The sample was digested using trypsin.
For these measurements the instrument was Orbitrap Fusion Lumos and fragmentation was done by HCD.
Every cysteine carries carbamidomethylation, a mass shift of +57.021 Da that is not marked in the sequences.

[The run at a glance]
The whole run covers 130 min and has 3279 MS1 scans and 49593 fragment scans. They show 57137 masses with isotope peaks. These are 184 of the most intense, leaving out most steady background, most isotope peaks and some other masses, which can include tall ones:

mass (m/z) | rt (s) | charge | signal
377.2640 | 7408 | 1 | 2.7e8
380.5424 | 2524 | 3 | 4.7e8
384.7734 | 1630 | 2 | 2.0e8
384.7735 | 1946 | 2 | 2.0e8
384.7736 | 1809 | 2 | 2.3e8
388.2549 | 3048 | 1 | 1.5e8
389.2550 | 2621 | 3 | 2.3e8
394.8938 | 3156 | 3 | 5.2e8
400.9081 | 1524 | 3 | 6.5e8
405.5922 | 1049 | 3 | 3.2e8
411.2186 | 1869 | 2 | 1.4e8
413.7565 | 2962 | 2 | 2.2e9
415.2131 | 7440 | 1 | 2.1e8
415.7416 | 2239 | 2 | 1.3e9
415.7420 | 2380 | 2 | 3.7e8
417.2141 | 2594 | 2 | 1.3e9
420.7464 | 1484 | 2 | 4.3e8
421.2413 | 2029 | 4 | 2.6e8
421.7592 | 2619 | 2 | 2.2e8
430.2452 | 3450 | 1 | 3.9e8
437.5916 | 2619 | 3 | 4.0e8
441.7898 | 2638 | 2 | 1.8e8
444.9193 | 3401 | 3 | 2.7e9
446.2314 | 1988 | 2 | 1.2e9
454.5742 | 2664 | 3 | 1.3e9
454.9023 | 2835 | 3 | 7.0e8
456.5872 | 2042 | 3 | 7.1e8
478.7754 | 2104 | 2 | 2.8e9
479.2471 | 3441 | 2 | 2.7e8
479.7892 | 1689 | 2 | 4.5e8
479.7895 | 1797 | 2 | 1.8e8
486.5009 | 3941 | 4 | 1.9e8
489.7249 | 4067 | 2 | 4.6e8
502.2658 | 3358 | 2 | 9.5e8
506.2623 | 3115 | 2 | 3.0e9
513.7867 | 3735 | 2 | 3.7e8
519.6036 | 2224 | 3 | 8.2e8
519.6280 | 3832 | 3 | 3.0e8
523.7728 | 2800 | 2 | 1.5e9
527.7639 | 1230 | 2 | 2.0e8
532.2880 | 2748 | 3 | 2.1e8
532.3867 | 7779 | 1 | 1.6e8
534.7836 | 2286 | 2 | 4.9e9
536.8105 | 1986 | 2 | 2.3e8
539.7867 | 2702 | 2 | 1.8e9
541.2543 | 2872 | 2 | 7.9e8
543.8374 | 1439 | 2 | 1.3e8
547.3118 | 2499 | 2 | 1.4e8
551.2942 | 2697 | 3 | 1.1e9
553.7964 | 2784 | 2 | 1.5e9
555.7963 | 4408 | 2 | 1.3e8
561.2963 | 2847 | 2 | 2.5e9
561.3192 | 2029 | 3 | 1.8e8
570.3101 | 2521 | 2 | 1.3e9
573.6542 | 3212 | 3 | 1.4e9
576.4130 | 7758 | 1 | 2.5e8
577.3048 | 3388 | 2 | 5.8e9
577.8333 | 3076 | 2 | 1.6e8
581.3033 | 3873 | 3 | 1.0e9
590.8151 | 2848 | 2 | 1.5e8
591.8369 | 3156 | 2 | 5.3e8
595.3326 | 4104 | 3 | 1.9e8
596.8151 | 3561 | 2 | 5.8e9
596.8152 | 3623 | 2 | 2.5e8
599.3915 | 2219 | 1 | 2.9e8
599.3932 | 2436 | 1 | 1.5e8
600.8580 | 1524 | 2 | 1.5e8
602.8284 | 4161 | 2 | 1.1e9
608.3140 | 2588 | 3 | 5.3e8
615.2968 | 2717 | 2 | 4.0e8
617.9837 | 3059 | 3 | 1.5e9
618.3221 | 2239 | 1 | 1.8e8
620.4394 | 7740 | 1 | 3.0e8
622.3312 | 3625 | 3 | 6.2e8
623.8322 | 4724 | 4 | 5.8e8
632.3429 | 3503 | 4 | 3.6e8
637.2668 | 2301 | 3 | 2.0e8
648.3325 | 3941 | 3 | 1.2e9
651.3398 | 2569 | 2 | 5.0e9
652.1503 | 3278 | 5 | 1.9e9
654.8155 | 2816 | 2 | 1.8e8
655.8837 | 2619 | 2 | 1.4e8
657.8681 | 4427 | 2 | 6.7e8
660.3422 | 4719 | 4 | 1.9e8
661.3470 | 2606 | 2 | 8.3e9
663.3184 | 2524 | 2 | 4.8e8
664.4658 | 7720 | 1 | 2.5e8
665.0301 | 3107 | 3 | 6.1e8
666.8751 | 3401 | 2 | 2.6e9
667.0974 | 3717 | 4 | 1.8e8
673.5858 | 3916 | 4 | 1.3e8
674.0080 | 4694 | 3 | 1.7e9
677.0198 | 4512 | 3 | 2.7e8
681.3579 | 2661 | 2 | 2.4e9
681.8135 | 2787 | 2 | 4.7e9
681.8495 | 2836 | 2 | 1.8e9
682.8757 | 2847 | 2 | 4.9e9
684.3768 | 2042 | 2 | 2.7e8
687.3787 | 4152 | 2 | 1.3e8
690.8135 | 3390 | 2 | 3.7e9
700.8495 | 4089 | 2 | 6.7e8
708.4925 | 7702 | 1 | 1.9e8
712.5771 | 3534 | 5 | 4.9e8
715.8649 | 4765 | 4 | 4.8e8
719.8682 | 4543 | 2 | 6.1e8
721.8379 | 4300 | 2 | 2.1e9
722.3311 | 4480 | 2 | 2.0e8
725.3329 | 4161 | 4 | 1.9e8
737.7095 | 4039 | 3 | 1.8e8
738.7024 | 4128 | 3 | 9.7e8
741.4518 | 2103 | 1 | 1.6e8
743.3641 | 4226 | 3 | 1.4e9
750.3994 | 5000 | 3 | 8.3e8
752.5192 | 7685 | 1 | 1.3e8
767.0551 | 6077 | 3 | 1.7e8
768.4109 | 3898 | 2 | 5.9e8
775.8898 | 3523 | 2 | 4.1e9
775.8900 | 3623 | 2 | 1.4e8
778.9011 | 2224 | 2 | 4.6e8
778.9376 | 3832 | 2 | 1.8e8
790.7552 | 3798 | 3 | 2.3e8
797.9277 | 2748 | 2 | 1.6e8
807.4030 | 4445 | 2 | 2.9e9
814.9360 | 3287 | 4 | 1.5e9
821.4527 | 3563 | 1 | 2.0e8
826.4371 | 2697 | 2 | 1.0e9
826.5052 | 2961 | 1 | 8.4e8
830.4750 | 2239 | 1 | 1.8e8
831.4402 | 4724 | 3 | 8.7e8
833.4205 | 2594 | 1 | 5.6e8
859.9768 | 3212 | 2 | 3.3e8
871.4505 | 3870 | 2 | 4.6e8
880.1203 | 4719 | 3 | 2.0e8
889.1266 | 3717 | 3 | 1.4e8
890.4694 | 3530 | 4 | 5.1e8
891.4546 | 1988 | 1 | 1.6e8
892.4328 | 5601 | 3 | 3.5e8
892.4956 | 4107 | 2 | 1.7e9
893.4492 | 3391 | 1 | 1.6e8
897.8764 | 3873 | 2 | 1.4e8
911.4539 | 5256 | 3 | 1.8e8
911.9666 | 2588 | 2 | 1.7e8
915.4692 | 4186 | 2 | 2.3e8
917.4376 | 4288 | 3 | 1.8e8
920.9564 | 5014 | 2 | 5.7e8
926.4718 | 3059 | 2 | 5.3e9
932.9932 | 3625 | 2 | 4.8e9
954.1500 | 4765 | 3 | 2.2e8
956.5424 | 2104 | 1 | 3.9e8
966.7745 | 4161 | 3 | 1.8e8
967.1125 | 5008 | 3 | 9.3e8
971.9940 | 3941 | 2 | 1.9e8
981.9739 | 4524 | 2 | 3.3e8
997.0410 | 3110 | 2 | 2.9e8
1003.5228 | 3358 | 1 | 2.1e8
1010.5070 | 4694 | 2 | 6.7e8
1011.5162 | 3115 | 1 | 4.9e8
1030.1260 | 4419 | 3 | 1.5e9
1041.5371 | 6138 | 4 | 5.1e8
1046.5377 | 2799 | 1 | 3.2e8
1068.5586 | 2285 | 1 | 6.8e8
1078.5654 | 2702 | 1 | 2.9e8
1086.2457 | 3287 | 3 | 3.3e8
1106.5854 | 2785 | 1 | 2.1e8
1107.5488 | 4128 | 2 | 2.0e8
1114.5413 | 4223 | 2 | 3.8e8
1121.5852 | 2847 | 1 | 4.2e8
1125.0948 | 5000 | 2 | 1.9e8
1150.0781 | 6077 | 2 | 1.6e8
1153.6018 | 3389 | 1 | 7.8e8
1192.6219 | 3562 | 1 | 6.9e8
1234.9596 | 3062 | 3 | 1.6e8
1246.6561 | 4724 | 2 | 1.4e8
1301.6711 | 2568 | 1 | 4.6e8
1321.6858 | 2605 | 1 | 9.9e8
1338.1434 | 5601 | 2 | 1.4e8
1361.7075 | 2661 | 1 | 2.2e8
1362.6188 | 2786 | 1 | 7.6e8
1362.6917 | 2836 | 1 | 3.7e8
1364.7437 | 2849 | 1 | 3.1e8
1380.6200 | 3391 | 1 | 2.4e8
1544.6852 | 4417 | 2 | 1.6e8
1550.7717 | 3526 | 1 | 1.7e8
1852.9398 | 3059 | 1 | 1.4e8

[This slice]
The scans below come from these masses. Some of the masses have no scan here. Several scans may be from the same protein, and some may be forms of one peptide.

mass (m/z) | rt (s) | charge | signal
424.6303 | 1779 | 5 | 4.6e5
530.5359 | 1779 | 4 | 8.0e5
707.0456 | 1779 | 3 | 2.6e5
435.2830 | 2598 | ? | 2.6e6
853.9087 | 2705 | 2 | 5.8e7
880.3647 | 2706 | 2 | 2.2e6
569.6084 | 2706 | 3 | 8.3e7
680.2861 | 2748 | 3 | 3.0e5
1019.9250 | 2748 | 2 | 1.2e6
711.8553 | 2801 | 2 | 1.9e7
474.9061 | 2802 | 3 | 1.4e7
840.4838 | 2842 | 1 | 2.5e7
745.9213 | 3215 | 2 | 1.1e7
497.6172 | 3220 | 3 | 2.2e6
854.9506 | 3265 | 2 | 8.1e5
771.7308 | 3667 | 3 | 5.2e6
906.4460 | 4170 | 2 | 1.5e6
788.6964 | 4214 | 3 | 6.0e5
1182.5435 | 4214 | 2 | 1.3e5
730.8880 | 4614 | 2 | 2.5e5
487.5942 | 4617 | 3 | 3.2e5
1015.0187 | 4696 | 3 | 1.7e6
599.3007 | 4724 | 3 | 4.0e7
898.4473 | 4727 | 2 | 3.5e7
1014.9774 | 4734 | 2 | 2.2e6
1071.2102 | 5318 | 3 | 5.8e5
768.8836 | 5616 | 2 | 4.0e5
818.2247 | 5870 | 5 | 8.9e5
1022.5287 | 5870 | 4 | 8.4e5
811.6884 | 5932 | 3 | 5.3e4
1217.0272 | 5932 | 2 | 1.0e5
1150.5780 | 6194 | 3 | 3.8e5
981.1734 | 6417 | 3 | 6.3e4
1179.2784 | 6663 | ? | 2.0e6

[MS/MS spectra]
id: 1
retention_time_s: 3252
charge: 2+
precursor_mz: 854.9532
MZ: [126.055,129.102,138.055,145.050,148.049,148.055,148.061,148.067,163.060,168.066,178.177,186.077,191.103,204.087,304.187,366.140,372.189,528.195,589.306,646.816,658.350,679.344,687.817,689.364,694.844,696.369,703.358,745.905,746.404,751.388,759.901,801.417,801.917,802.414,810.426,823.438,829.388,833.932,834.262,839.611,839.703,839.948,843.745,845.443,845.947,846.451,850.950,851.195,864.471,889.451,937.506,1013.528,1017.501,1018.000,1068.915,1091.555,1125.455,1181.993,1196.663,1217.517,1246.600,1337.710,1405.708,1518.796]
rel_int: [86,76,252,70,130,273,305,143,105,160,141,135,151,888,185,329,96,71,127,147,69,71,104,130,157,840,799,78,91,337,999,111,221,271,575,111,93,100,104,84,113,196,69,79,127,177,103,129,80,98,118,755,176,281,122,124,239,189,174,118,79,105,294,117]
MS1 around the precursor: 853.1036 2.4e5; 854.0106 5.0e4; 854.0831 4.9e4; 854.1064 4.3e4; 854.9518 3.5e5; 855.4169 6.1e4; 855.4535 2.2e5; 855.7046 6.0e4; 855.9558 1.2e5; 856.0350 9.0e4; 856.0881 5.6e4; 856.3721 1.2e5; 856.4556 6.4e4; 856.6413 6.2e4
Assignments: 191.10 = y2 +TA; 304.19 = y3 +I; 845.44 = y8; 1013.53 = y10 +PA; 1337.71 = y13 +PNL; 372.19 = b3 +KEN; 696.37 = b6 +PNL; 646.82 = b12^2; 1405.71 = b13 +I; 703.36 = b13^2; 1518.80 = b14 +I; 759.90 = b14^2; 810.43 = b15^2 +T; 679.34 = b6-17; 846.45 = b8-18; 694.84 = b13-17^2; 751.39 = b14-17^2; 801.42 = b15-18^2; 801.92 = b15-17^2; 845.95 = prec-18^2; 802.41 = b15-17^2 13C
Plausible peptides:
1. KENPNLPAGQENIITA, probable

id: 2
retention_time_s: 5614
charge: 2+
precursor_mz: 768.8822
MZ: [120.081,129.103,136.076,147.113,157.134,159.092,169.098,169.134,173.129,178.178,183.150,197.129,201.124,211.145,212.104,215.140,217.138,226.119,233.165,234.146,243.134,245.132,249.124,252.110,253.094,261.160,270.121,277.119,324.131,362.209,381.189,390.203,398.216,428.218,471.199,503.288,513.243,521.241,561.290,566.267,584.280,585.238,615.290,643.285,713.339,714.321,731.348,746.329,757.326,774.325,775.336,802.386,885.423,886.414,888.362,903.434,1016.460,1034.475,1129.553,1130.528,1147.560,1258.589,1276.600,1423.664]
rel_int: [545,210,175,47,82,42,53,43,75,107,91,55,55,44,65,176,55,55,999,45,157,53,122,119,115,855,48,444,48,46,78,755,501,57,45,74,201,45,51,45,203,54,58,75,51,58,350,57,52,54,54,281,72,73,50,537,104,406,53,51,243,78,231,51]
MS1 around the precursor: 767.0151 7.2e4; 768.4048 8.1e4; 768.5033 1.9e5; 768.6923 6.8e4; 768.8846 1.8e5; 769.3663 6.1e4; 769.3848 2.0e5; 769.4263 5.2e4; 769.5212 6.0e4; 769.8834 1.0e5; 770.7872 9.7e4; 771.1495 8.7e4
Assignments: 147.11 = y1 +K; 398.22 = y3 +HN; 513.24 = y4 +D; 584.28 = y5 +A; 731.35 = y6 +F; 802.39 = y7 +A; 903.43 = y8 +T; 1034.48 = y9 +M; 1147.56 = y10 +L; 1423.66 = y12 +FE; 261.16 = b2 +IF; 390.20 = b3 +E; 503.29 = b4 +L; 1276.60 = b11; 129.10 = y1-18; 381.19 = y3-17; 566.27 = y5-18; 713.34 = y6-18; 714.32 = y6-17; 885.42 = y8-18; 886.41 = y8-17; 1016.46 = y9-18; 1129.55 = y10-18; 1130.53 = y10-17; 1258.59 = b11-18; 233.17 = a2; 362.21 = a3; 215.14 = internal-EL-28; 217.14 = internal-LM-28; 243.13 = internal-EL; 245.13 = internal-LM; 249.12 = internal-FE-28; 252.11 = internal-HN; 253.09 = internal-DH; 277.12 = internal-FE; 324.13 = internal-ADH; 471.20 = internal-FADH; 521.24 = internal-FELM; 120.08 = F immonium
Plausible peptides:
1. IFELMTAFADHNK, confident

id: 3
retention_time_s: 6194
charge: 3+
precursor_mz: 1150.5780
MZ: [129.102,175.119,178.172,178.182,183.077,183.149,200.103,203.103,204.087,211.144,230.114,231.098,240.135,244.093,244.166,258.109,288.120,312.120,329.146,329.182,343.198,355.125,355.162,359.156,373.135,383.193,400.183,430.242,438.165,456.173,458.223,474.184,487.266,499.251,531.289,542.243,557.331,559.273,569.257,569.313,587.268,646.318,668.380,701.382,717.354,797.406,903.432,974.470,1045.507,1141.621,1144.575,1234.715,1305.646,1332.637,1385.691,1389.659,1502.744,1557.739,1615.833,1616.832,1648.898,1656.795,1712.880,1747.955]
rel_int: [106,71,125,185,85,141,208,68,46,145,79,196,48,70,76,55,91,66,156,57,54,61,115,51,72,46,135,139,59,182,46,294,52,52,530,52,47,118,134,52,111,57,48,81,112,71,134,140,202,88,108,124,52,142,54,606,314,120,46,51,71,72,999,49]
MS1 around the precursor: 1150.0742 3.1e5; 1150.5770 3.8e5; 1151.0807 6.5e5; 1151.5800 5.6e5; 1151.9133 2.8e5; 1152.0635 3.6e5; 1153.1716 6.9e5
Assignments: 244.17 = y2 +PK; 701.38 = y6; 1141.62 = y11; 200.10 = b2 +AQ; 329.15 = b3 +E; 400.18 = b4 +A; 499.25 = b5 +V; 129.10 = y1-18; 183.08 = b2-17; 312.12 = b3-17; 1144.58 = prec-18^3
Plausible peptides:
1. AQEAVTQIVEVGTMVTHVGDENGQAAIAEEKPK, possible

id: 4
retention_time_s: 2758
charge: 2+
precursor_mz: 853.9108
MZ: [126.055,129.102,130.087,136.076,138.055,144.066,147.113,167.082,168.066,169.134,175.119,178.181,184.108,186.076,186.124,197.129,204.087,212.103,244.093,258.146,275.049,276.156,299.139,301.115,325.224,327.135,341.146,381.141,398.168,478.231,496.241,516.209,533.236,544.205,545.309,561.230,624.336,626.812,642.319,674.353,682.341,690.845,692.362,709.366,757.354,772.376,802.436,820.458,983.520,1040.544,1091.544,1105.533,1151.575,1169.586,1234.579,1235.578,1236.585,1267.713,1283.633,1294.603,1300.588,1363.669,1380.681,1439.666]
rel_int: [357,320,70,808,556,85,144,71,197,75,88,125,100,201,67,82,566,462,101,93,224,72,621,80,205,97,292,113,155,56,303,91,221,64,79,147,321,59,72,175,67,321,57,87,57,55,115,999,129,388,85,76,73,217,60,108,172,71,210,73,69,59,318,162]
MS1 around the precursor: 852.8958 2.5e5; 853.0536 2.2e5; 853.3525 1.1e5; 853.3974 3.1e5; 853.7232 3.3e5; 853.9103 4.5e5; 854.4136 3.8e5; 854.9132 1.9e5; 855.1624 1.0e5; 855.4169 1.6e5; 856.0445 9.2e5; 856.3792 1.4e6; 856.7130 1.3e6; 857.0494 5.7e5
Assignments: 147.11 = y1 +K; 276.16 = y2 +E; 496.24 = y4 +GY; 624.34 = y5 +K; 820.46 = y7 +PV; 983.52 = y8 +Y; 1040.54 = y9 +G; 1169.59 = y10 +E; 1283.63 = y11 +N; 642.32 = y11^2; 1380.68 = y12 +P; 690.85 = y12^2; 772.38 = y13^2 +Y; 327.14 = b2 +YY; 129.10 = y1-18; 130.09 = y1-17; 258.15 = y2-18; 478.23 = y4-18; 1151.58 = y10-18; 299.14 = a2; 169.13 = internal-PV-28; 184.11 = internal-PN-28; 186.12 = internal-KG; 197.13 = internal-PV; 212.10 = internal-PN; 244.09 = internal-NE; 301.12 = internal-NEG; 325.22 = internal-PVK; 341.15 = internal-PNE; 398.17 = internal-PNEG; 545.31 = internal-PVKGY; 561.23 = internal-PNEGY; 674.35 = internal-PVKGYE; 136.08 = Y immonium
Plausible peptides:
1. YYPNEGYPVKGYEK, confident

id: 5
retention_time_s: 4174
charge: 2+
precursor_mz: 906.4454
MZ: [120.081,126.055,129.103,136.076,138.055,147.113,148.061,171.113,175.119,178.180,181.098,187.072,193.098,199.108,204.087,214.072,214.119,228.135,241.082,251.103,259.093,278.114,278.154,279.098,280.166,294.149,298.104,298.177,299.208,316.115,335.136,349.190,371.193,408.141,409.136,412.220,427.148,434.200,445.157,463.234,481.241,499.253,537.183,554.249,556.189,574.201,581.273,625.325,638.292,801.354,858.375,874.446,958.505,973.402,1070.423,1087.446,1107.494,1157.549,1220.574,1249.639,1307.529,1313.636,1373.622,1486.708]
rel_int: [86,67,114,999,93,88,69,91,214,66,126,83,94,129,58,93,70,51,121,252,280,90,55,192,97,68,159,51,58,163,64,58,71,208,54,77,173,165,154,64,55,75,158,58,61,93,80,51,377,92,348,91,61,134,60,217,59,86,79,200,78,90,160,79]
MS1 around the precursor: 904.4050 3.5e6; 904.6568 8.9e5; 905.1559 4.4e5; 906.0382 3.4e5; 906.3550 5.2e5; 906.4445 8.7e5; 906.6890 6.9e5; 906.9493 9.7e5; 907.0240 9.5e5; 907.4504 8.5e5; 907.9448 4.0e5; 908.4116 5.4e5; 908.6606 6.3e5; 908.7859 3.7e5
Assignments: 147.11 = y1 +K; 294.15 = y2 +M(ox); 1313.64 = y12; 199.11 = b2 +PT; 298.18 = b3 +V; 412.22 = b4 +N; 499.25 = b5 +S; 1107.49 = b11; 554.25 = b11^2; 1220.57 = b12 +I; 129.10 = y1-18; 958.51 = y9-64; 1249.64 = y12-64; 181.10 = b2-18; 280.17 = b3-18; 481.24 = b5-18; 171.11 = a2; 874.45 = prec-64^2
Plausible peptides:
1. PTVNSPGHMDAILNAM(ox)K, likely
2. PTVNSPGHM(ox)DAILNAMK, unlikely
3. PTVNSP(ox)GHMDAILNAMK, unlikely
Too few site-determining ions to place the modification firmly.

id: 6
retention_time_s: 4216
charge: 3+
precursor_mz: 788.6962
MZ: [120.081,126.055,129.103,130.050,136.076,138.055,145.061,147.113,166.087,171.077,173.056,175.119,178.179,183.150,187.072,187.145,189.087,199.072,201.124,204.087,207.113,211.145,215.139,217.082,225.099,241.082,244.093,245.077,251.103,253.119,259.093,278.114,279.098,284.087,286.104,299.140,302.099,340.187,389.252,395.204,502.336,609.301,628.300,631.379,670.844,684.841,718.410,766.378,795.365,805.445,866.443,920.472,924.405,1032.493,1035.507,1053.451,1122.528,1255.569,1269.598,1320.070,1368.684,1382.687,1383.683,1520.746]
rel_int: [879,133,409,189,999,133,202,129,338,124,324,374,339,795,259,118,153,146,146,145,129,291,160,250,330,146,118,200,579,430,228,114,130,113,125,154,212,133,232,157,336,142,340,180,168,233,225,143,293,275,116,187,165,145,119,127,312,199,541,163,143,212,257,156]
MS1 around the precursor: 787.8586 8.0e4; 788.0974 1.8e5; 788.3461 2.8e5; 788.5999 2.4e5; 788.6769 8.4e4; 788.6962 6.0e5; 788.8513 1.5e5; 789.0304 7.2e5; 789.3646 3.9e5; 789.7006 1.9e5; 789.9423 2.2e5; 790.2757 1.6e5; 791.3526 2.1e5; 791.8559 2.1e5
Assignments: 166.09 = y1 +F; 253.12 = y2 +S; 225.10 = b2 +SH; 395.20 = b4 +GL; 628.30 = b12^2; 1368.68 = b13 +I; 684.84 = b13^2; 766.38 = b14^2 +Y; 120.08 = F immonium; 136.08 = Y immonium
Plausible peptides:
1. SHGLKPMAFNDGIYYNSDTSF, probable

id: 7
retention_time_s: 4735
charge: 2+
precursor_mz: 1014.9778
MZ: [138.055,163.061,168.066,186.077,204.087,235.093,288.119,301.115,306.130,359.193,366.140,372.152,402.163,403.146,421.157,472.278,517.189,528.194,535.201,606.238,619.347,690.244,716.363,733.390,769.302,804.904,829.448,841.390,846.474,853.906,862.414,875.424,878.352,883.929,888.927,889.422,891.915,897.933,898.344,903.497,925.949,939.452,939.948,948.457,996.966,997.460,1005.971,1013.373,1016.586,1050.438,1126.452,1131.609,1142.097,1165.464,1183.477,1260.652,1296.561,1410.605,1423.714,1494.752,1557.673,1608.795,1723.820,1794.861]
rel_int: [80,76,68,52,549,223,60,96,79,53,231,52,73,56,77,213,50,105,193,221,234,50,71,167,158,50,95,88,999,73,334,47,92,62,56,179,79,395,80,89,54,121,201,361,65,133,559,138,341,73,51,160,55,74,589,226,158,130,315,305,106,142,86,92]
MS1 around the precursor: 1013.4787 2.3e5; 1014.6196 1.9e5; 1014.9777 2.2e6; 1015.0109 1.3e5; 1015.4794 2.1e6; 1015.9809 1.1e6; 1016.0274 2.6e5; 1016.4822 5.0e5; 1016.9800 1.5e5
Assignments: 235.09 = y2 +TD; 306.13 = y3 +A; 421.16 = y4 +D; 535.20 = y5 +N; 606.24 = y6 +A; 769.30 = y7 +Y; 898.34 = y8 +E; 1013.37 = y9 +D; 1126.45 = y10 +L; 1183.48 = y11 +G; 1296.56 = y12 +I; 1410.61 = y13 +N; 1557.67 = y14 +F; 359.19 = b3 +KTE; 472.28 = b4 +I; 619.35 = b5 +F; 733.39 = b6 +N; 846.47 = b7 +I; 903.50 = b8 +G; 1016.59 = b9 +L; 1131.61 = b10 +D; 1260.65 = b11 +E; 1423.71 = b12 +Y; 1494.75 = b13 +A; 1608.80 = b14 +N; 804.90 = b14^2; 1723.82 = b15 +D; 862.41 = b15^2; 1794.86 = b16 +A; 897.93 = b16^2; 948.46 = b17^2 +T; 288.12 = y3-18; 403.15 = y4-18; 517.19 = y5-18; 1165.46 = y11-18; 716.36 = b6-17; 829.45 = b7-17; 853.91 = b15-17^2; 888.93 = b16-18^2; 889.42 = b16-17^2; 939.45 = b17-18^2; 939.95 = b17-17^2; 1005.97 = prec-18^2; 301.12 = internal-AND; 372.15 = internal-ANDA; 402.16 = internal-NDAT
Plausible peptides:
1. KTEIFNIGLDEYANDATD, confident

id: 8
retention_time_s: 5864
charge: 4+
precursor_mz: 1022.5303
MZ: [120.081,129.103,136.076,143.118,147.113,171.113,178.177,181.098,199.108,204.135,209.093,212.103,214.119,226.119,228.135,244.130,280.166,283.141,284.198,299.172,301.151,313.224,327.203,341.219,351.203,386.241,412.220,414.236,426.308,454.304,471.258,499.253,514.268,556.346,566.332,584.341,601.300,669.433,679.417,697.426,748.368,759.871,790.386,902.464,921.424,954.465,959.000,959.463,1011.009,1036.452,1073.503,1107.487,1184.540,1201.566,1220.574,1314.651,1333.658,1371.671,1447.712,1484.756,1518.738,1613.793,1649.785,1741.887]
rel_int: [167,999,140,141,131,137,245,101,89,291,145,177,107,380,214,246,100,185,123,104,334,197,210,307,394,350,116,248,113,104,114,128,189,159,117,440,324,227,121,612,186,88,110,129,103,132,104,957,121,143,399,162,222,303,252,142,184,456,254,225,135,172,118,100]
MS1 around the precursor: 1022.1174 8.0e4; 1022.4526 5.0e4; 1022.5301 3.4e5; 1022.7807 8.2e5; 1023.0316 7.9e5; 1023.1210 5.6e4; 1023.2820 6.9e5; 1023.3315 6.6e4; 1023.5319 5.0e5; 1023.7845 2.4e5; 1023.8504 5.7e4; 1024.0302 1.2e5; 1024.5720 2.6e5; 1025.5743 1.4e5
Assignments: 147.11 = y1 +K; 204.14 = y2 +G; 351.20 = y3 +F; 514.27 = y4 +Y; 601.30 = y5 +S; 748.37 = y6 +F; 959.46 = y8 +PN; 1073.50 = y9 +N; 1201.57 = y10 +Q; 1314.65 = y11 +I; 1371.67 = y12 +G; 1484.76 = y13 +L; 1613.79 = y14 +E; 1741.89 = y15 +K; 244.13 = b2 +DK; 301.15 = b3 +G; 414.24 = b4 +I; 471.26 = b5 +G; 584.34 = b6 +L; 697.43 = b7 +I; 902.46 = b18^2; 959.00 = b19^2 +I; 129.10 = y1-18; 1184.54 = y10-17; 226.12 = b2-18; 283.14 = b3-18; 199.11 = b4-17^2; 566.33 = b6-18; 679.42 = b7-18; 386.24 = a4; 556.35 = a6; 669.43 = a7; 143.12 = internal-GI-28; 171.11 = internal-GI; 212.10 = internal-NP; 214.12 = internal-VN; 228.14 = internal-LN; 284.20 = internal-IGL; 299.17 = internal-LNA; 341.22 = internal-ILN; 412.22 = internal-PTVN; 499.25 = internal-PTVNS; 120.08 = F immonium; 136.08 = Y immonium
Plausible peptides:
1. DKGIGLIPTVNSPGHMDAILNAMKELGIQNPNFSYFGK, confident

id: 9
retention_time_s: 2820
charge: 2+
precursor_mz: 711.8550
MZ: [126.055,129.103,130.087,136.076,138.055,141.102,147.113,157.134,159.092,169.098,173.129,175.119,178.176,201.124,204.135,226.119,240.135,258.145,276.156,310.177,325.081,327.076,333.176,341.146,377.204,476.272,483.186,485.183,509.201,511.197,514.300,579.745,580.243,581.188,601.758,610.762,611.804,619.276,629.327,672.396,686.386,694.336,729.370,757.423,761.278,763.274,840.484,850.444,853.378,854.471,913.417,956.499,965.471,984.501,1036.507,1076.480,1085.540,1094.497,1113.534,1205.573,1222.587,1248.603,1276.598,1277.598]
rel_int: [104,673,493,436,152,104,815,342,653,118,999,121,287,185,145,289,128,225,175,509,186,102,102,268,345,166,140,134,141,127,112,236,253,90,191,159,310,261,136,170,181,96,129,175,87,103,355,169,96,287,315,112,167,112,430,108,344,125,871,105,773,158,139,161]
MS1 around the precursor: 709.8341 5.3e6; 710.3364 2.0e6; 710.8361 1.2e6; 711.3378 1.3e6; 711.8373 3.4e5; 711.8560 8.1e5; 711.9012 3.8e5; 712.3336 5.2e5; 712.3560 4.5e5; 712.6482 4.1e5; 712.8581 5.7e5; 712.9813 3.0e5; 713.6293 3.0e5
Assignments: 147.11 = y1 +K; 310.18 = y2 +Y; 694.34 = y6; 850.44 = y7 +R; 965.47 = y8 +D; 1036.51 = y9 +A; 1222.59 = y10 +W; 611.80 = y10^2; 201.12 = b2 +SI; 729.37 = b6; 1113.53 = b10; 1276.60 = b11 +Y; 129.10 = y1-18; 130.09 = y1-17; 173.13 = a2; 1085.54 = a10; 1248.60 = a11; 136.08 = Y immonium; 159.09 = W immonium; 1277.60 = b11 13C
Plausible peptides:
1. SIWADRPSAEYK, confident

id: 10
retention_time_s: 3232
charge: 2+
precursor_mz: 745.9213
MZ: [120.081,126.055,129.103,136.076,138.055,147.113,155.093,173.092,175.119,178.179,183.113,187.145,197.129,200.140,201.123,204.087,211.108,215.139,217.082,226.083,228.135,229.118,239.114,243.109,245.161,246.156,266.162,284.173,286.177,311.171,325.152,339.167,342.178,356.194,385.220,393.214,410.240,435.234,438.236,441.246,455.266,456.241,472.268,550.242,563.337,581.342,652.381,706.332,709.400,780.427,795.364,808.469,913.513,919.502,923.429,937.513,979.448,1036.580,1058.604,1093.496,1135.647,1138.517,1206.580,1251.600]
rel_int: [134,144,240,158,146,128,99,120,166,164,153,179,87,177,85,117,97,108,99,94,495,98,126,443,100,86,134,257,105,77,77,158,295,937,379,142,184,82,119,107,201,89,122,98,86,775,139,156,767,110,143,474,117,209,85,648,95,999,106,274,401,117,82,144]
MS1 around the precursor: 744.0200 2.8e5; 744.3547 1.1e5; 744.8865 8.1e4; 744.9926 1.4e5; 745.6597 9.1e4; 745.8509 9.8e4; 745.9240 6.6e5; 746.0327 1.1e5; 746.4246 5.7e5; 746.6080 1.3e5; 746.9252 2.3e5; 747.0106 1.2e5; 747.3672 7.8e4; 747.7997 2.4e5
Assignments: 147.11 = y1 +K; 284.17 = y2 +H; 385.22 = y3 +T; 581.34 = y5 +PV; 652.38 = y6 +A; 709.40 = y7 +G; 808.47 = y8 +V; 937.51 = y9 +E; 1036.58 = y10 +V; 1135.65 = y11 +V; 228.14 = b2 +IN; 356.19 = b3 +Q; 455.27 = b4 +V; 129.10 = y1-18; 266.16 = y2-18; 563.34 = y5-18; 919.50 = y9-18; 211.11 = b2-17; 339.17 = b3-17; 438.24 = b4-17; 200.14 = a2; 183.11 = internal-VT-18; 197.13 = internal-PV; 201.12 = internal-VT; 229.12 = internal-VE; 239.11 = internal-TH; 243.11 = internal-NQ; 342.18 = internal-NQV; 435.23 = internal-PVTH; 441.25 = internal-NQVV
Plausible peptides:
1. INQVVEVGAPVTHK, confident

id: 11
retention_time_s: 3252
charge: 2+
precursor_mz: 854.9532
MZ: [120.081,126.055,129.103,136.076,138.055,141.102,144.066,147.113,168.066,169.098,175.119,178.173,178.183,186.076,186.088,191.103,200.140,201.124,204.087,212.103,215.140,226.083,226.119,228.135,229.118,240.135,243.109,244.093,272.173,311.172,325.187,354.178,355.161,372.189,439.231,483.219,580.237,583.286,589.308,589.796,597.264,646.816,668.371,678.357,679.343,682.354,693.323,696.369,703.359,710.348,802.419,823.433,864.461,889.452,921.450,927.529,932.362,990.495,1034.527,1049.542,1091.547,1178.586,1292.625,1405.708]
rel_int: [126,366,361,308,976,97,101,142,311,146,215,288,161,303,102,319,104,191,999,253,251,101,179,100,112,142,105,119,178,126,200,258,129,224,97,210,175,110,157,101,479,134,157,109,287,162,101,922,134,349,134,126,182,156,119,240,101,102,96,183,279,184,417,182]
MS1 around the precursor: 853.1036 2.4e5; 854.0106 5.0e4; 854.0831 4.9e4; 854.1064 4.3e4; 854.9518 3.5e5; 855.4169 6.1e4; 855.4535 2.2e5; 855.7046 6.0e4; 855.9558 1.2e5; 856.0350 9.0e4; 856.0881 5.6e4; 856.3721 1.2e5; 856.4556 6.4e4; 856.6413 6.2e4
Same precursor as scan 1 and at about the same time. Recurring here: scan 1's b3, b6, b12^2, b13, b13^2 and y2.
Assignments: 191.10 = y2 +TA; 372.19 = b3 +KEN; 583.29 = b5 +PN; 696.37 = b6 +L; 864.46 = b8 +PA; 1049.54 = b10 +GQ; 1178.59 = b11 +E; 589.80 = b11^2; 1292.63 = b12 +N; 646.82 = b12^2; 1405.71 = b13 +I; 703.36 = b13^2; 240.14 = b2-18; 354.18 = b3-18; 355.16 = b3-17; 678.36 = b6-18; 679.34 = b6-17; 668.37 = a6; 226.12 = internal-PAG; 325.19 = internal-PNL; 439.23 = internal-NPNL; 483.22 = internal-PAGQE; 597.26 = internal-PAGQEN
Plausible peptides:
1. KENPNLPAGQENIITA, confident

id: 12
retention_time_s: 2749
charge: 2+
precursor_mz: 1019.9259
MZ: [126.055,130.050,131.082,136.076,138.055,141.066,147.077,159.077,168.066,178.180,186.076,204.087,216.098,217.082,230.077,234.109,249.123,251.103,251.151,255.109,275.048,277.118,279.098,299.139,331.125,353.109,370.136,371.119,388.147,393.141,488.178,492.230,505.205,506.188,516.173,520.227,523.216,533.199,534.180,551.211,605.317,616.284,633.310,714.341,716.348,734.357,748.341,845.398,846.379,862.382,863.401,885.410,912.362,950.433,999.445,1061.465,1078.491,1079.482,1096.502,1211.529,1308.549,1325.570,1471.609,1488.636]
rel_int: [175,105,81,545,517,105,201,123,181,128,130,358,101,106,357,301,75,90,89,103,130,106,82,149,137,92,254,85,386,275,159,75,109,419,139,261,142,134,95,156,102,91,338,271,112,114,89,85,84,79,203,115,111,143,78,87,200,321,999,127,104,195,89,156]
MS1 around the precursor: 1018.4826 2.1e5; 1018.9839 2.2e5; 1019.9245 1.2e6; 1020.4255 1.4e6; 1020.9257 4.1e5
Assignments: 147.08 = y1 +Q; 234.11 = y2 +S; 714.34 = y6; 885.41 = y8 +GN; 999.45 = y9 +N; 1096.50 = y10 +P; 1211.53 = y11 +D; 1325.57 = y12 +N; 1488.64 = y13 +Y; 159.08 = b2 +GT; 388.15 = b4 +ND; 551.21 = b5 +Y; 130.05 = y1-17; 216.10 = y2-18; 217.08 = y2-17; 1078.49 = y10-18; 1079.48 = y10-17; 1308.55 = y12-17; 1471.61 = y13-17; 141.07 = b2-18; 255.11 = b3-18; 370.14 = b4-18; 371.12 = b4-17; 533.20 = b5-18; 534.18 = b5-17; 131.08 = a2; 523.22 = a5; 230.08 = internal-ND; 251.10 = internal-DY-28; 251.15 = internal-HL; 279.10 = internal-DY; 331.13 = internal-TND; 393.14 = internal-NDY; 520.23 = internal-PNGNH; 633.31 = internal-PNGNHL; 136.08 = Y immonium
Plausible peptides:
1. GTNDYYNDPNGNHLTESQ, confident

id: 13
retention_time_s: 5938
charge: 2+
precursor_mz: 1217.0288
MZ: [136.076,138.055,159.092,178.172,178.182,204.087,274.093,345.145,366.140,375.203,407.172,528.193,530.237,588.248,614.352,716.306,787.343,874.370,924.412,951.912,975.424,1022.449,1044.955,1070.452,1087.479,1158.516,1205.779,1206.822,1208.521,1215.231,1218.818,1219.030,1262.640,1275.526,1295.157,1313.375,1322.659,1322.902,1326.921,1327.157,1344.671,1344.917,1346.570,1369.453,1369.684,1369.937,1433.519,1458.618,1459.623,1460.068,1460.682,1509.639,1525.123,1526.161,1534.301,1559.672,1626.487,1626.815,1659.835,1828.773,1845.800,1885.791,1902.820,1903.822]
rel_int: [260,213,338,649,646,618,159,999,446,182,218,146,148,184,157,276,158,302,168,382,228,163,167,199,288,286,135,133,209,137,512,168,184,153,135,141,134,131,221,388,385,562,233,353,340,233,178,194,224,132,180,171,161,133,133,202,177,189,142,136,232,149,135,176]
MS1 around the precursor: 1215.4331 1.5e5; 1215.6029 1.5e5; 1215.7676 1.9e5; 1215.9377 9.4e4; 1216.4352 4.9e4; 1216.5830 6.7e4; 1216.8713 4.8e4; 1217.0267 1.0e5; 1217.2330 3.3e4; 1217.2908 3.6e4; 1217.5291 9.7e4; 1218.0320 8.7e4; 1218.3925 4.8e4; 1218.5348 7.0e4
Assignments: 345.15 = y2 +YY; 588.25 = y4 +GW; 716.31 = y5 +Q; 787.34 = y6 +A; 874.37 = y7 +S; 975.42 = y8 +T; 1275.53 = y11 +NDA; 1346.57 = y12 +A; 1509.64 = y13 +Y; 375.20 = b3 +IFN; 924.41 = b8; 1087.48 = b9 +Y; 1158.52 = b10 +A; 1458.62 = b13 +NDA; 1559.67 = b14 +T; 1845.80 = b17 +SAQ; 1902.82 = b18 +G; 1070.45 = b9-17; 1828.77 = b17-17; 1885.79 = b18-17; 1208.52 = prec-17^2; 407.17 = internal-GWY; 136.08 = Y immonium; 159.09 = W immonium; 1459.62 = b13 13C; 1903.82 = b18 13C
Plausible peptides:
1. IFNFGTDEYANDATSAQGWYY, confident

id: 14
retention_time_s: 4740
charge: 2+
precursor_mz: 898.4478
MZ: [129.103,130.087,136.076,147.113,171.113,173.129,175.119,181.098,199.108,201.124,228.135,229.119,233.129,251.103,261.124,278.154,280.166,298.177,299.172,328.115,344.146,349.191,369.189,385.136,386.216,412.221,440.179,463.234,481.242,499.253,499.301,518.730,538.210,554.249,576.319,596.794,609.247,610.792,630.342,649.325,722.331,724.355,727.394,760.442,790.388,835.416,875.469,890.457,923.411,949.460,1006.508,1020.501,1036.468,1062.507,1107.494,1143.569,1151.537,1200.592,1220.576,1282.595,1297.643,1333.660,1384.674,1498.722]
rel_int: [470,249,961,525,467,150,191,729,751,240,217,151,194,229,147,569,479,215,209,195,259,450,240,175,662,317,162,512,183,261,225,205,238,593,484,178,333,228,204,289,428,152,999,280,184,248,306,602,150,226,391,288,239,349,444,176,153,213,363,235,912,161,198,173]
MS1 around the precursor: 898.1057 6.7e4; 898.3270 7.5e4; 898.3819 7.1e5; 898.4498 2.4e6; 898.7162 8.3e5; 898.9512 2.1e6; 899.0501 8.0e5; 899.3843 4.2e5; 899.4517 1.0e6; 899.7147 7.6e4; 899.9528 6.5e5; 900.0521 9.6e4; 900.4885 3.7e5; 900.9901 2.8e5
Assignments: 147.11 = y1 +K; 278.15 = y2 +M; 349.19 = y3 +A; 463.23 = y4 +N; 576.32 = y5 +L; 760.44 = y7 +AI; 875.47 = y8 +D; 1006.51 = y9 +M; 1143.57 = y10 +H; 1200.59 = y11 +G; 1297.64 = y12 +P; 649.33 = y12^2; 1384.67 = y13 +S; 1498.72 = y14 +N; 199.11 = b2 +PT; 298.18 = b3 +V; 412.22 = b4 +N; 499.25 = b5 +S; 790.39 = b8 +PGH; 518.73 = b10^2 +MD; 1107.49 = b11 +A; 554.25 = b11^2; 1220.58 = b12 +I; 610.79 = b12^2; 1333.66 = b13 +L; 724.36 = b14^2 +N; 129.10 = y1-18; 130.09 = y1-17; 261.12 = y2-17; 181.10 = b2-18; 280.17 = b3-18; 481.24 = b5-18; 171.11 = a2; 173.13 = internal-TV-28; 201.12 = internal-TV; 228.14 = internal-LN; 299.17 = internal-LNA; 538.21 = internal-PGHMD; 609.25 = internal-PGHMDA
Plausible peptides:
1. PTVNSPGHMDAILNAMK, confident

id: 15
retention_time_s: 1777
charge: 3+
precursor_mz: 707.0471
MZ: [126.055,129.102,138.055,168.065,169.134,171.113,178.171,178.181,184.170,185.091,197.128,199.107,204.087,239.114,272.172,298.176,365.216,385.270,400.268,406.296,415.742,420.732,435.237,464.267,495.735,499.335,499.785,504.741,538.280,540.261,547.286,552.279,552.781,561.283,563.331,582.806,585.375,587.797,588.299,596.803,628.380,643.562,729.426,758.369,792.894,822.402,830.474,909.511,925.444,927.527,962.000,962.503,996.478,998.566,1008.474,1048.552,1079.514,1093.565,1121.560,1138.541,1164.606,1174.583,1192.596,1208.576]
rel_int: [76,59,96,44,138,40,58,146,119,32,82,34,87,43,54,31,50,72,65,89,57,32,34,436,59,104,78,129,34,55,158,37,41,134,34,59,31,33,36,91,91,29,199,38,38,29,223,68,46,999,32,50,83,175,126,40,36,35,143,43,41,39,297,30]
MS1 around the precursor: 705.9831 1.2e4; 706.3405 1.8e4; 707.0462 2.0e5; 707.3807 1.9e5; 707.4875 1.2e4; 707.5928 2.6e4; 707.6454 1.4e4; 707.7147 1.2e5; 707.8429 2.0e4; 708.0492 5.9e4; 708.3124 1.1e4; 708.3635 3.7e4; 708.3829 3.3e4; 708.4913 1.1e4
Assignments: 272.17 = y2 +PR; 400.27 = y3 +K; 499.34 = y4 +V; 628.38 = y5 +E; 729.43 = y6 +T; 365.22 = y6^2; 830.47 = y7 +T; 415.74 = y7^2; 927.53 = y8 +P; 464.27 = y8^2; 998.57 = y9 +A; 499.79 = y9^2; 962.00 = y18^2; 197.13 = b2 +PV; 298.18 = b3 +T; 435.24 = b4 +H; 563.33 = b5 +K; 1008.47 = b10; 504.74 = b10^2; 1121.56 = b11 +L; 561.28 = b11^2; 1192.60 = b12 +A; 596.80 = b12^2; 909.51 = y8-18; 495.74 = b10-18^2; 552.28 = b11-18^2; 1174.58 = b12-18; 587.80 = b12-18^2; 169.13 = a2; 1093.57 = a11; 1164.61 = a12; 171.11 = internal-GL; 199.11 = internal-PT; 239.11 = internal-TH; 552.78 = b11-18^2 13C; 588.30 = b12-18^2 13C; 962.50 = y18^2 13C
Plausible peptides:
1. PVTHKGDESGLAPTTEVKPR, confident

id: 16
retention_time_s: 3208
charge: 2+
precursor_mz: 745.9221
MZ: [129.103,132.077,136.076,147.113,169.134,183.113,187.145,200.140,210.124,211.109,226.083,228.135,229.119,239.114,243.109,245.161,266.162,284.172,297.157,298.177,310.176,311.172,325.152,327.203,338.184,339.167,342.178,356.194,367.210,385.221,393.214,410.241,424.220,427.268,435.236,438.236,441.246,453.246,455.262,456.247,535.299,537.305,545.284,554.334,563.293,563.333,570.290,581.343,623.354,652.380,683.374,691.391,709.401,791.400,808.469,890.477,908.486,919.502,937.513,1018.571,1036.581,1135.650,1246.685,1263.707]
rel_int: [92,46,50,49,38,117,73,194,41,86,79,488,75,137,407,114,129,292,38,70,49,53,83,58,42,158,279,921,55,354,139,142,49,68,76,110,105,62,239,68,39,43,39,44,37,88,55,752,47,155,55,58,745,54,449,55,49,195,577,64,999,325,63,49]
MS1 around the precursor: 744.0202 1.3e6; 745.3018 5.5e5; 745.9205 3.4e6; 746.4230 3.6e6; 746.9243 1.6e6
Same precursor as scan 10 and at about the same time. The peaks in common include that scan's y3, y5, y6, y7, y8, y9, y10 and y11.
Assignments: 147.11 = y1 +K; 284.17 = y2 +H; 385.22 = y3 +T; 581.34 = y5 +PV; 652.38 = y6 +A; 709.40 = y7 +G; 808.47 = y8 +V; 937.51 = y9 +E; 1036.58 = y10 +V; 1135.65 = y11 +V; 1263.71 = y12 +Q; 228.14 = b2 +IN; 356.19 = b3 +Q; 455.26 = b4 +V; 554.33 = b5 +V; 683.37 = b6 +E; 129.10 = y1-18; 266.16 = y2-18; 367.21 = y3-18; 563.33 = y5-18; 691.39 = y7-18; 919.50 = y9-18; 1018.57 = y10-18; 1246.69 = y12-17; 623.35 = y12-18^2; 210.12 = b2-18; 211.11 = b2-17; 338.18 = b3-18; 339.17 = b3-17; 438.24 = b4-17; 537.31 = b5-17; 200.14 = a2; 427.27 = a4; 229.12 = internal-VE; 239.11 = internal-TH; 243.11 = internal-NQ; 298.18 = internal-PVT; 327.20 = internal-QVV; 342.18 = internal-NQV; 435.24 = internal-PVTH; 441.25 = internal-NQVV; 456.25 = internal-QVVE
Plausible peptides:
1. INQVVEVGAPVTHK, confident

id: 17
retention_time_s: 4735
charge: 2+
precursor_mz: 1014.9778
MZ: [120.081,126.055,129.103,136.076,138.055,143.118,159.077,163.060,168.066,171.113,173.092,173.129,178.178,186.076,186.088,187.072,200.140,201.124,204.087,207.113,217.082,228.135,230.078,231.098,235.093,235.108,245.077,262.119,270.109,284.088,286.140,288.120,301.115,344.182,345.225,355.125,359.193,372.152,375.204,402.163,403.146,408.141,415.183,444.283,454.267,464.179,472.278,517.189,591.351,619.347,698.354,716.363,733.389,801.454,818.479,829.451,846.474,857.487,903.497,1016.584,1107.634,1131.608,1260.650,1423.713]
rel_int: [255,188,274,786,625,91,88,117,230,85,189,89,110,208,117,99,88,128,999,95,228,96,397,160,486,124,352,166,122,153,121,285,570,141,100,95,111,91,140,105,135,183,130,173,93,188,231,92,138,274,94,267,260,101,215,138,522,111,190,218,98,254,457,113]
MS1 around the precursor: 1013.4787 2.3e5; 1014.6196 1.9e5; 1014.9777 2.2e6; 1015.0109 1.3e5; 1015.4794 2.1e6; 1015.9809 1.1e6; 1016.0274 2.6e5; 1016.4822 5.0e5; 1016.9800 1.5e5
Same precursor as scan 7 and at about the same time. Recurring here: that scan's b6, b7, b8, b9, b10, b11, b12 and y2.
Assignments: 235.09 = y2 +TD; 359.19 = b3 +KTE; 472.28 = b4 +I; 619.35 = b5 +F; 733.39 = b6 +N; 846.47 = b7 +I; 903.50 = b8 +G; 1016.58 = b9 +L; 1131.61 = b10 +D; 1260.65 = b11 +E; 1423.71 = b12 +Y; 217.08 = y2-18; 288.12 = y3-18; 403.15 = y4-18; 517.19 = y5-18; 454.27 = b4-18; 716.36 = b6-17; 829.45 = b7-17; 444.28 = a4; 591.35 = a5; 818.48 = a7; 286.14 = internal-GLD; 301.12 = internal-AND; 344.18 = internal-TEI; 372.15 = internal-ANDA; 375.20 = internal-IFN; 402.16 = internal-NDAT; 408.14 = internal-DEY; 415.18 = internal-GLDE; 464.18 = internal-YAND; 120.08 = F immonium; 136.08 = Y immonium
Plausible peptides:
1. KTEIFNIGLDEYANDATD, confident

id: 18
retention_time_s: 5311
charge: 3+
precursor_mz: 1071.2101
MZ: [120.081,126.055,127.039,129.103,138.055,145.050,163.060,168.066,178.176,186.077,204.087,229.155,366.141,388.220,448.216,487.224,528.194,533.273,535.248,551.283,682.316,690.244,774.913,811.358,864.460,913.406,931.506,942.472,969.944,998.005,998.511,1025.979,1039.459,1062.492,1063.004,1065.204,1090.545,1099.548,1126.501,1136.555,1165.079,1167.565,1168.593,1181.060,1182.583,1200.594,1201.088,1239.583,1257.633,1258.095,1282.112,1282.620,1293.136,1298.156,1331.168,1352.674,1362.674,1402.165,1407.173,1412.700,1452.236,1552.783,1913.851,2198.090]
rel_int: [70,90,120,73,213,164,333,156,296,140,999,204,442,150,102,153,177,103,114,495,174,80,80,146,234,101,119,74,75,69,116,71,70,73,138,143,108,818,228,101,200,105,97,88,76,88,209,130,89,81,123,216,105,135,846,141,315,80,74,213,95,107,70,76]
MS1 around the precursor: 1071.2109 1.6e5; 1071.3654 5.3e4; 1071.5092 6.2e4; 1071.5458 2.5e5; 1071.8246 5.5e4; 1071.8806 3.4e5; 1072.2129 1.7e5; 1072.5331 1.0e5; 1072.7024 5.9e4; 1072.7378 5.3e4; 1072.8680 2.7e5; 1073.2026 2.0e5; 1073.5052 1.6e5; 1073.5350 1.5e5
Assignments: 1168.59 = y21^2; 1331.17 = y24^2 +PEV; 1412.70 = y25^2 +Y; 388.22 = b4; 551.28 = b5 +Y; 129.10 = y1-18; 533.27 = b5-18; 1065.20 = prec-18^3
Plausible peptides:
1. ASTKYPEVDLPTVGSMLSIWADRPSAEYK, possible

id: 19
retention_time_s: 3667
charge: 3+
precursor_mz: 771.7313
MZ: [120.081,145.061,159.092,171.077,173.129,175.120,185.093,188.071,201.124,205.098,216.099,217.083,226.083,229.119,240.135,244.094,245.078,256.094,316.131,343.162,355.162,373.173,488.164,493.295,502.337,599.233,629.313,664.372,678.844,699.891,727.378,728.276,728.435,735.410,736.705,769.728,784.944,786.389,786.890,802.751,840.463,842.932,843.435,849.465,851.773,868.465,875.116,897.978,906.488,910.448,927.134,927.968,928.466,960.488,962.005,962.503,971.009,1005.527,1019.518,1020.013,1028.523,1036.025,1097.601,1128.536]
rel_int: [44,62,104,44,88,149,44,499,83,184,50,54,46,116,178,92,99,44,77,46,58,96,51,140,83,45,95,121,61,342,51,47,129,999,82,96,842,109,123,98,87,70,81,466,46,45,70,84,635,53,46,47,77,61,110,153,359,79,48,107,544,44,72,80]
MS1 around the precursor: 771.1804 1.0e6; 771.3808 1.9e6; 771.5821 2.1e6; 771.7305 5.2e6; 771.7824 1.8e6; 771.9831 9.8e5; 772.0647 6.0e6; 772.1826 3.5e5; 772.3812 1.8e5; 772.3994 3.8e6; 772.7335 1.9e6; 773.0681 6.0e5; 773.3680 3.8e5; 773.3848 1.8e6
Assignments: 175.12 = y1 +R; 502.34 = y4 +LIT; 728.44 = y6 +PE; 493.30 = y8^2 +TR; 664.37 = y11^2 +NVE; 699.89 = y12^2 +A; 735.41 = y13^2 +A; 784.94 = y14^2 +V; 849.47 = y15^2 +E; 906.49 = y16^2 +N; 971.01 = y17^2 +E; 1028.52 = y18^2 +D; 145.06 = b2 +GS; 373.17 = b4 +LD; 1019.52 = b19^2; 1097.60 = y9-17; 840.46 = y15-18^2; 897.98 = y16-17^2; 962.01 = y17-18^2; 962.50 = y17-17^2; 1020.01 = y18-17^2; 240.14 = b3-18; 355.16 = b4-18; 599.23 = b6-17; 728.28 = b7-17; 173.13 = internal-SL-28; 201.12 = internal-SL; 216.10 = internal-EN-28; 217.08 = internal-DE-28; 226.08 = internal-EN-18; 229.12 = internal-LD; 244.09 = internal-EN; 245.08 = internal-DE; 343.16 = internal-NEV; 488.16 = internal-DENE
Plausible peptides:
1. GSLDENEVAANVETRPELITR, confident

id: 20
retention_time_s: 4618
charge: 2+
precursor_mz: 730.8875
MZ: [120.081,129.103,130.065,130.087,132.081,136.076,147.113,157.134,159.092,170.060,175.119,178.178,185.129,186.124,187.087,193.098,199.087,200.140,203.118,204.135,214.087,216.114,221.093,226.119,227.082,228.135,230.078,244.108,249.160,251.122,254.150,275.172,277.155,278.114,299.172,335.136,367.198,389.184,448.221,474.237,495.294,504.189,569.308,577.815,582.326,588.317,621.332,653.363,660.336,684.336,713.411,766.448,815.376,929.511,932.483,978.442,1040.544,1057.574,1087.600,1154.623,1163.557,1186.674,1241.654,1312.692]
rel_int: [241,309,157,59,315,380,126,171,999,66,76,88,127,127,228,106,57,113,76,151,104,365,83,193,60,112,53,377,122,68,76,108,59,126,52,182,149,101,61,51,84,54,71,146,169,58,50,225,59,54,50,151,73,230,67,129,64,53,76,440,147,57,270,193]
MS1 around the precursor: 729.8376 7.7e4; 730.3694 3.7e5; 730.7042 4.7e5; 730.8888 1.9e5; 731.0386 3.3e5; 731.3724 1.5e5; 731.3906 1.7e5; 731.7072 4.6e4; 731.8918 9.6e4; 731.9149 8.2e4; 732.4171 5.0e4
Assignments: 147.11 = y1 +K; 204.14 = y2 +G; 275.17 = y3 +A; 569.31 = y5 +FF; 684.34 = y6 +D; 815.38 = y7 +M; 978.44 = y8 +Y; 1163.56 = y10 +GK; 185.13 = b2 +AL; 129.10 = y1-18; 130.09 = y1-17; 186.12 = y2-18; 157.13 = a2; 120.08 = F immonium; 136.08 = Y immonium
Plausible peptides:
1. ALIGKYMDFFAGK, confident
Apparently also in the isolation window: GWWGYNLASPQYLASKGYK, charge 3, m/z 730.37; its peaks: 244.11 = b2; 367.20 = y3; 495.29 = y4; 582.33 = y5; 653.36 = y6; 766.45 = y7; 929.51 = y8; 1057.57 = y9; 1154.62 = y10; 1241.65 = y11; 1312.69 = y12

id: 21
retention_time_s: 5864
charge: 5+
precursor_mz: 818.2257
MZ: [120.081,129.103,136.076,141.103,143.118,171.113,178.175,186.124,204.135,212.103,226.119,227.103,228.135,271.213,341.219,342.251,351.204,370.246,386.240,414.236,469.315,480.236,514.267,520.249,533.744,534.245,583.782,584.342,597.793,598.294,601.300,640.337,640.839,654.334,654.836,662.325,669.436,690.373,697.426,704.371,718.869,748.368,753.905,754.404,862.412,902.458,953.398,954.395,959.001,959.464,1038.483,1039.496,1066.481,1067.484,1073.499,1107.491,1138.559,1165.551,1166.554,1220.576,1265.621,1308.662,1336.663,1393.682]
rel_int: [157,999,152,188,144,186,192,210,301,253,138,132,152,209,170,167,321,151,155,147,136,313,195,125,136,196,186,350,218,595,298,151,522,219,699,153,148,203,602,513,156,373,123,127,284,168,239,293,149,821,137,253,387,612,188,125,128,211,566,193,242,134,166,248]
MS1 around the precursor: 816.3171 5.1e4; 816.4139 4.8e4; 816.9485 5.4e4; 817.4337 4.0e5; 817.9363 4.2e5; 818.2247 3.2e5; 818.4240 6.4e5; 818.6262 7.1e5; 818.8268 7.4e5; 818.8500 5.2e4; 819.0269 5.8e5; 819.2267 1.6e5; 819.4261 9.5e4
The same neutral mass as scan 8, in a different charge state and at about the same time. Shared peaks include scan 8's b19^2, y2, y3, y4, y5, y6, y8 and y9.
Assignments: 204.14 = y2 +GK; 351.20 = y3 +F; 514.27 = y4 +Y; 601.30 = y5 +S; 748.37 = y6 +F; 862.41 = y7 +N; 959.46 = y8 +P; 480.24 = y8^2; 1073.50 = y9 +N; 414.24 = b4; 584.34 = b6 +GL; 697.43 = b7 +I; 902.46 = b18^2; 959.00 = b19^2 +I; 129.10 = y1-18; 186.12 = y2-18; 226.12 = b2-18; 227.10 = b2-17; 386.24 = a4; 669.44 = a7; 228.14 = internal-GIG; 341.22 = internal-ILN; 120.08 = F immonium; 136.08 = Y immonium
Plausible peptides:
1. DKGIGLIPTVNSPGHMDAILNAMKELGIQNPNFSYFGK, probable

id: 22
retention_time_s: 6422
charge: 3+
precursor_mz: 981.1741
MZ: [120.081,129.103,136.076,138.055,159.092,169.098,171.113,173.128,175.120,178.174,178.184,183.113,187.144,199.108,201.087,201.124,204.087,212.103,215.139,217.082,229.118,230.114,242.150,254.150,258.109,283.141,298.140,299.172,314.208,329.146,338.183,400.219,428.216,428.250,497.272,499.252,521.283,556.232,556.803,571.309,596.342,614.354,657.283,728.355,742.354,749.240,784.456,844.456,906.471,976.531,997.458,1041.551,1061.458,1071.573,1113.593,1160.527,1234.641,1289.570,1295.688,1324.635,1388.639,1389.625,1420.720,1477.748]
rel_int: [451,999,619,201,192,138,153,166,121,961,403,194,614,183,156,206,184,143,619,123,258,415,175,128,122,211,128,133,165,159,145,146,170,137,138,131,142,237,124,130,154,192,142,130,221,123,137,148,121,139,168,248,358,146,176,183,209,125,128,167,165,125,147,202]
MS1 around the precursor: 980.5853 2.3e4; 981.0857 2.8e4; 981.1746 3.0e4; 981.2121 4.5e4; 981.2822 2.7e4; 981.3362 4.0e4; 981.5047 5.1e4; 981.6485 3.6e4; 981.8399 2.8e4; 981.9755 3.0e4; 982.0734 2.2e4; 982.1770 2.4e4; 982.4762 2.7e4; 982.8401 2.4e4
Assignments: 556.23 = y5; 657.28 = y6 +T; 329.15 = y6^2; 1061.46 = y10; 1160.53 = y11 +V; 1289.57 = y12 +E; 1388.64 = y13 +V; 1420.72 = y27^2; 215.14 = b2 +TL; 314.21 = b3 +V; 428.25 = b4 +N; 614.35 = b6 +SV; 784.46 = b8 +VA; 1041.55 = b10 +QE; 997.46 = y10-64; 1324.64 = y13-64; 742.35 = y14-18^2; 497.27 = b5-18; 596.34 = b6-18; 1295.69 = b13-17; 187.14 = a2; 299.17 = internal-VAQ; 338.18 = internal-VTH; 400.22 = internal-VNSV; 428.22 = internal-VAQE
Plausible peptides:
1. TLVNSVVAQEAVTQIVEVGTM(ox)VTHVGDE, probable

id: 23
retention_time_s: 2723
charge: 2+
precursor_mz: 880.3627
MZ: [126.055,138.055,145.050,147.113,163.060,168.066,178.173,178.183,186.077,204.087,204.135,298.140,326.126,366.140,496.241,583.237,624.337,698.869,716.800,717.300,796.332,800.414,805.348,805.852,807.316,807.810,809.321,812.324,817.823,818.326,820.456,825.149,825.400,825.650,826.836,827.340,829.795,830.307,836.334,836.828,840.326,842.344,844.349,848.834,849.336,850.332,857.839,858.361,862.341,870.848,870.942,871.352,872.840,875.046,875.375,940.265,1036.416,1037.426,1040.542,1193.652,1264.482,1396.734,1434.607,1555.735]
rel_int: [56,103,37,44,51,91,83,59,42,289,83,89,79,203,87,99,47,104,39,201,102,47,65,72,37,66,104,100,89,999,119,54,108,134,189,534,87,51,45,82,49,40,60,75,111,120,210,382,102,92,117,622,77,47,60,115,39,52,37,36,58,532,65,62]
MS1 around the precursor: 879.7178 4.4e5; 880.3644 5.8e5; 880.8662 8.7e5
Assignments: 147.11 = y1 +K; 496.24 = y4 +GYE; 624.34 = y5 +K; 820.46 = y7 +PV; 1040.54 = y9 +GY; 717.30 = y12^2 +PNE(fe); 940.27 = b7; 1264.48 = b10 +PVK; 807.32 = b13^2 +GYE; 871.35 = prec-18^2; 807.81 = b13^2 13C
Plausible peptides:
1. YYPNEGYPVKGYEK and an iron(III) ion in place of three protons (+52.911 Da), position not fixed by the fragments, possible

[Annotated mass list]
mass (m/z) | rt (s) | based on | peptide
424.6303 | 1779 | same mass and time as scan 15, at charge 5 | PVTHKGDESGLAPTTEVKPR
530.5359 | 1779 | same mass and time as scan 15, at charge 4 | PVTHKGDESGLAPTTEVKPR
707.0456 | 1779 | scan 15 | PVTHKGDESGLAPTTEVKPR
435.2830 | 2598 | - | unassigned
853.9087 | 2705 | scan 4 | YYPNEGYPVKGYEK
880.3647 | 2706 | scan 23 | YYPNEGYPVKGYEK and an iron(III) ion in place of three protons (+52.911 Da), position not fixed by the fragments (only a guess)
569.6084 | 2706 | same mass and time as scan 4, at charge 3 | YYPNEGYPVKGYEK
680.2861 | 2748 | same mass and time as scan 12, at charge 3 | GTNDYYNDPNGNHLTESQ
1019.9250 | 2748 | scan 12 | GTNDYYNDPNGNHLTESQ
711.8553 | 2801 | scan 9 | SIWADRPSAEYK
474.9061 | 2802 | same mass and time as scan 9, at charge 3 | SIWADRPSAEYK
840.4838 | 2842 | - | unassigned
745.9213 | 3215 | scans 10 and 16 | INQVVEVGAPVTHK
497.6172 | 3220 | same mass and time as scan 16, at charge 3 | INQVVEVGAPVTHK
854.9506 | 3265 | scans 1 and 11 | KENPNLPAGQENIITA
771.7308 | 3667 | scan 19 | GSLDENEVAANVETRPELITR
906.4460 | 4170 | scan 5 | PTVNSPGHMDAILNAM(ox)K (site uncertain)
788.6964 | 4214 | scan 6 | SHGLKPMAFNDGIYYNSDTSF
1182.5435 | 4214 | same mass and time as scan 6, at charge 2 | SHGLKPMAFNDGIYYNSDTSF
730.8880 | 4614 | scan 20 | ALIGKYMDFFAGK
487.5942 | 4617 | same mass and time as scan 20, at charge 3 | ALIGKYMDFFAGK
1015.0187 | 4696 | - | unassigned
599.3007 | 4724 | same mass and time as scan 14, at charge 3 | PTVNSPGHMDAILNAMK
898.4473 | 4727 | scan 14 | PTVNSPGHMDAILNAMK
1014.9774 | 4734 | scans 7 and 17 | KTEIFNIGLDEYANDATD
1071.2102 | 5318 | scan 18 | ASTKYPEVDLPTVGSMLSIWADRPSAEYK (uncertain)
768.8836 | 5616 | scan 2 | IFELMTAFADHNK
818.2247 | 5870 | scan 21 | DKGIGLIPTVNSPGHMDAILNAMKELGIQNPNFSYFGK
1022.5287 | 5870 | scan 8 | DKGIGLIPTVNSPGHMDAILNAMKELGIQNPNFSYFGK
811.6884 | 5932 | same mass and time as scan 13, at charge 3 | IFNFGTDEYANDATSAQGWYY
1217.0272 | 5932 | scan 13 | IFNFGTDEYANDATSAQGWYY
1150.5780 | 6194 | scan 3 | AQEAVTQIVEVGTMVTHVGDENGQAAIAEEKPK (uncertain)
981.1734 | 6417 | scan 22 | TLVNSVVAQEAVTQIVEVGTM(ox)VTHVGDE
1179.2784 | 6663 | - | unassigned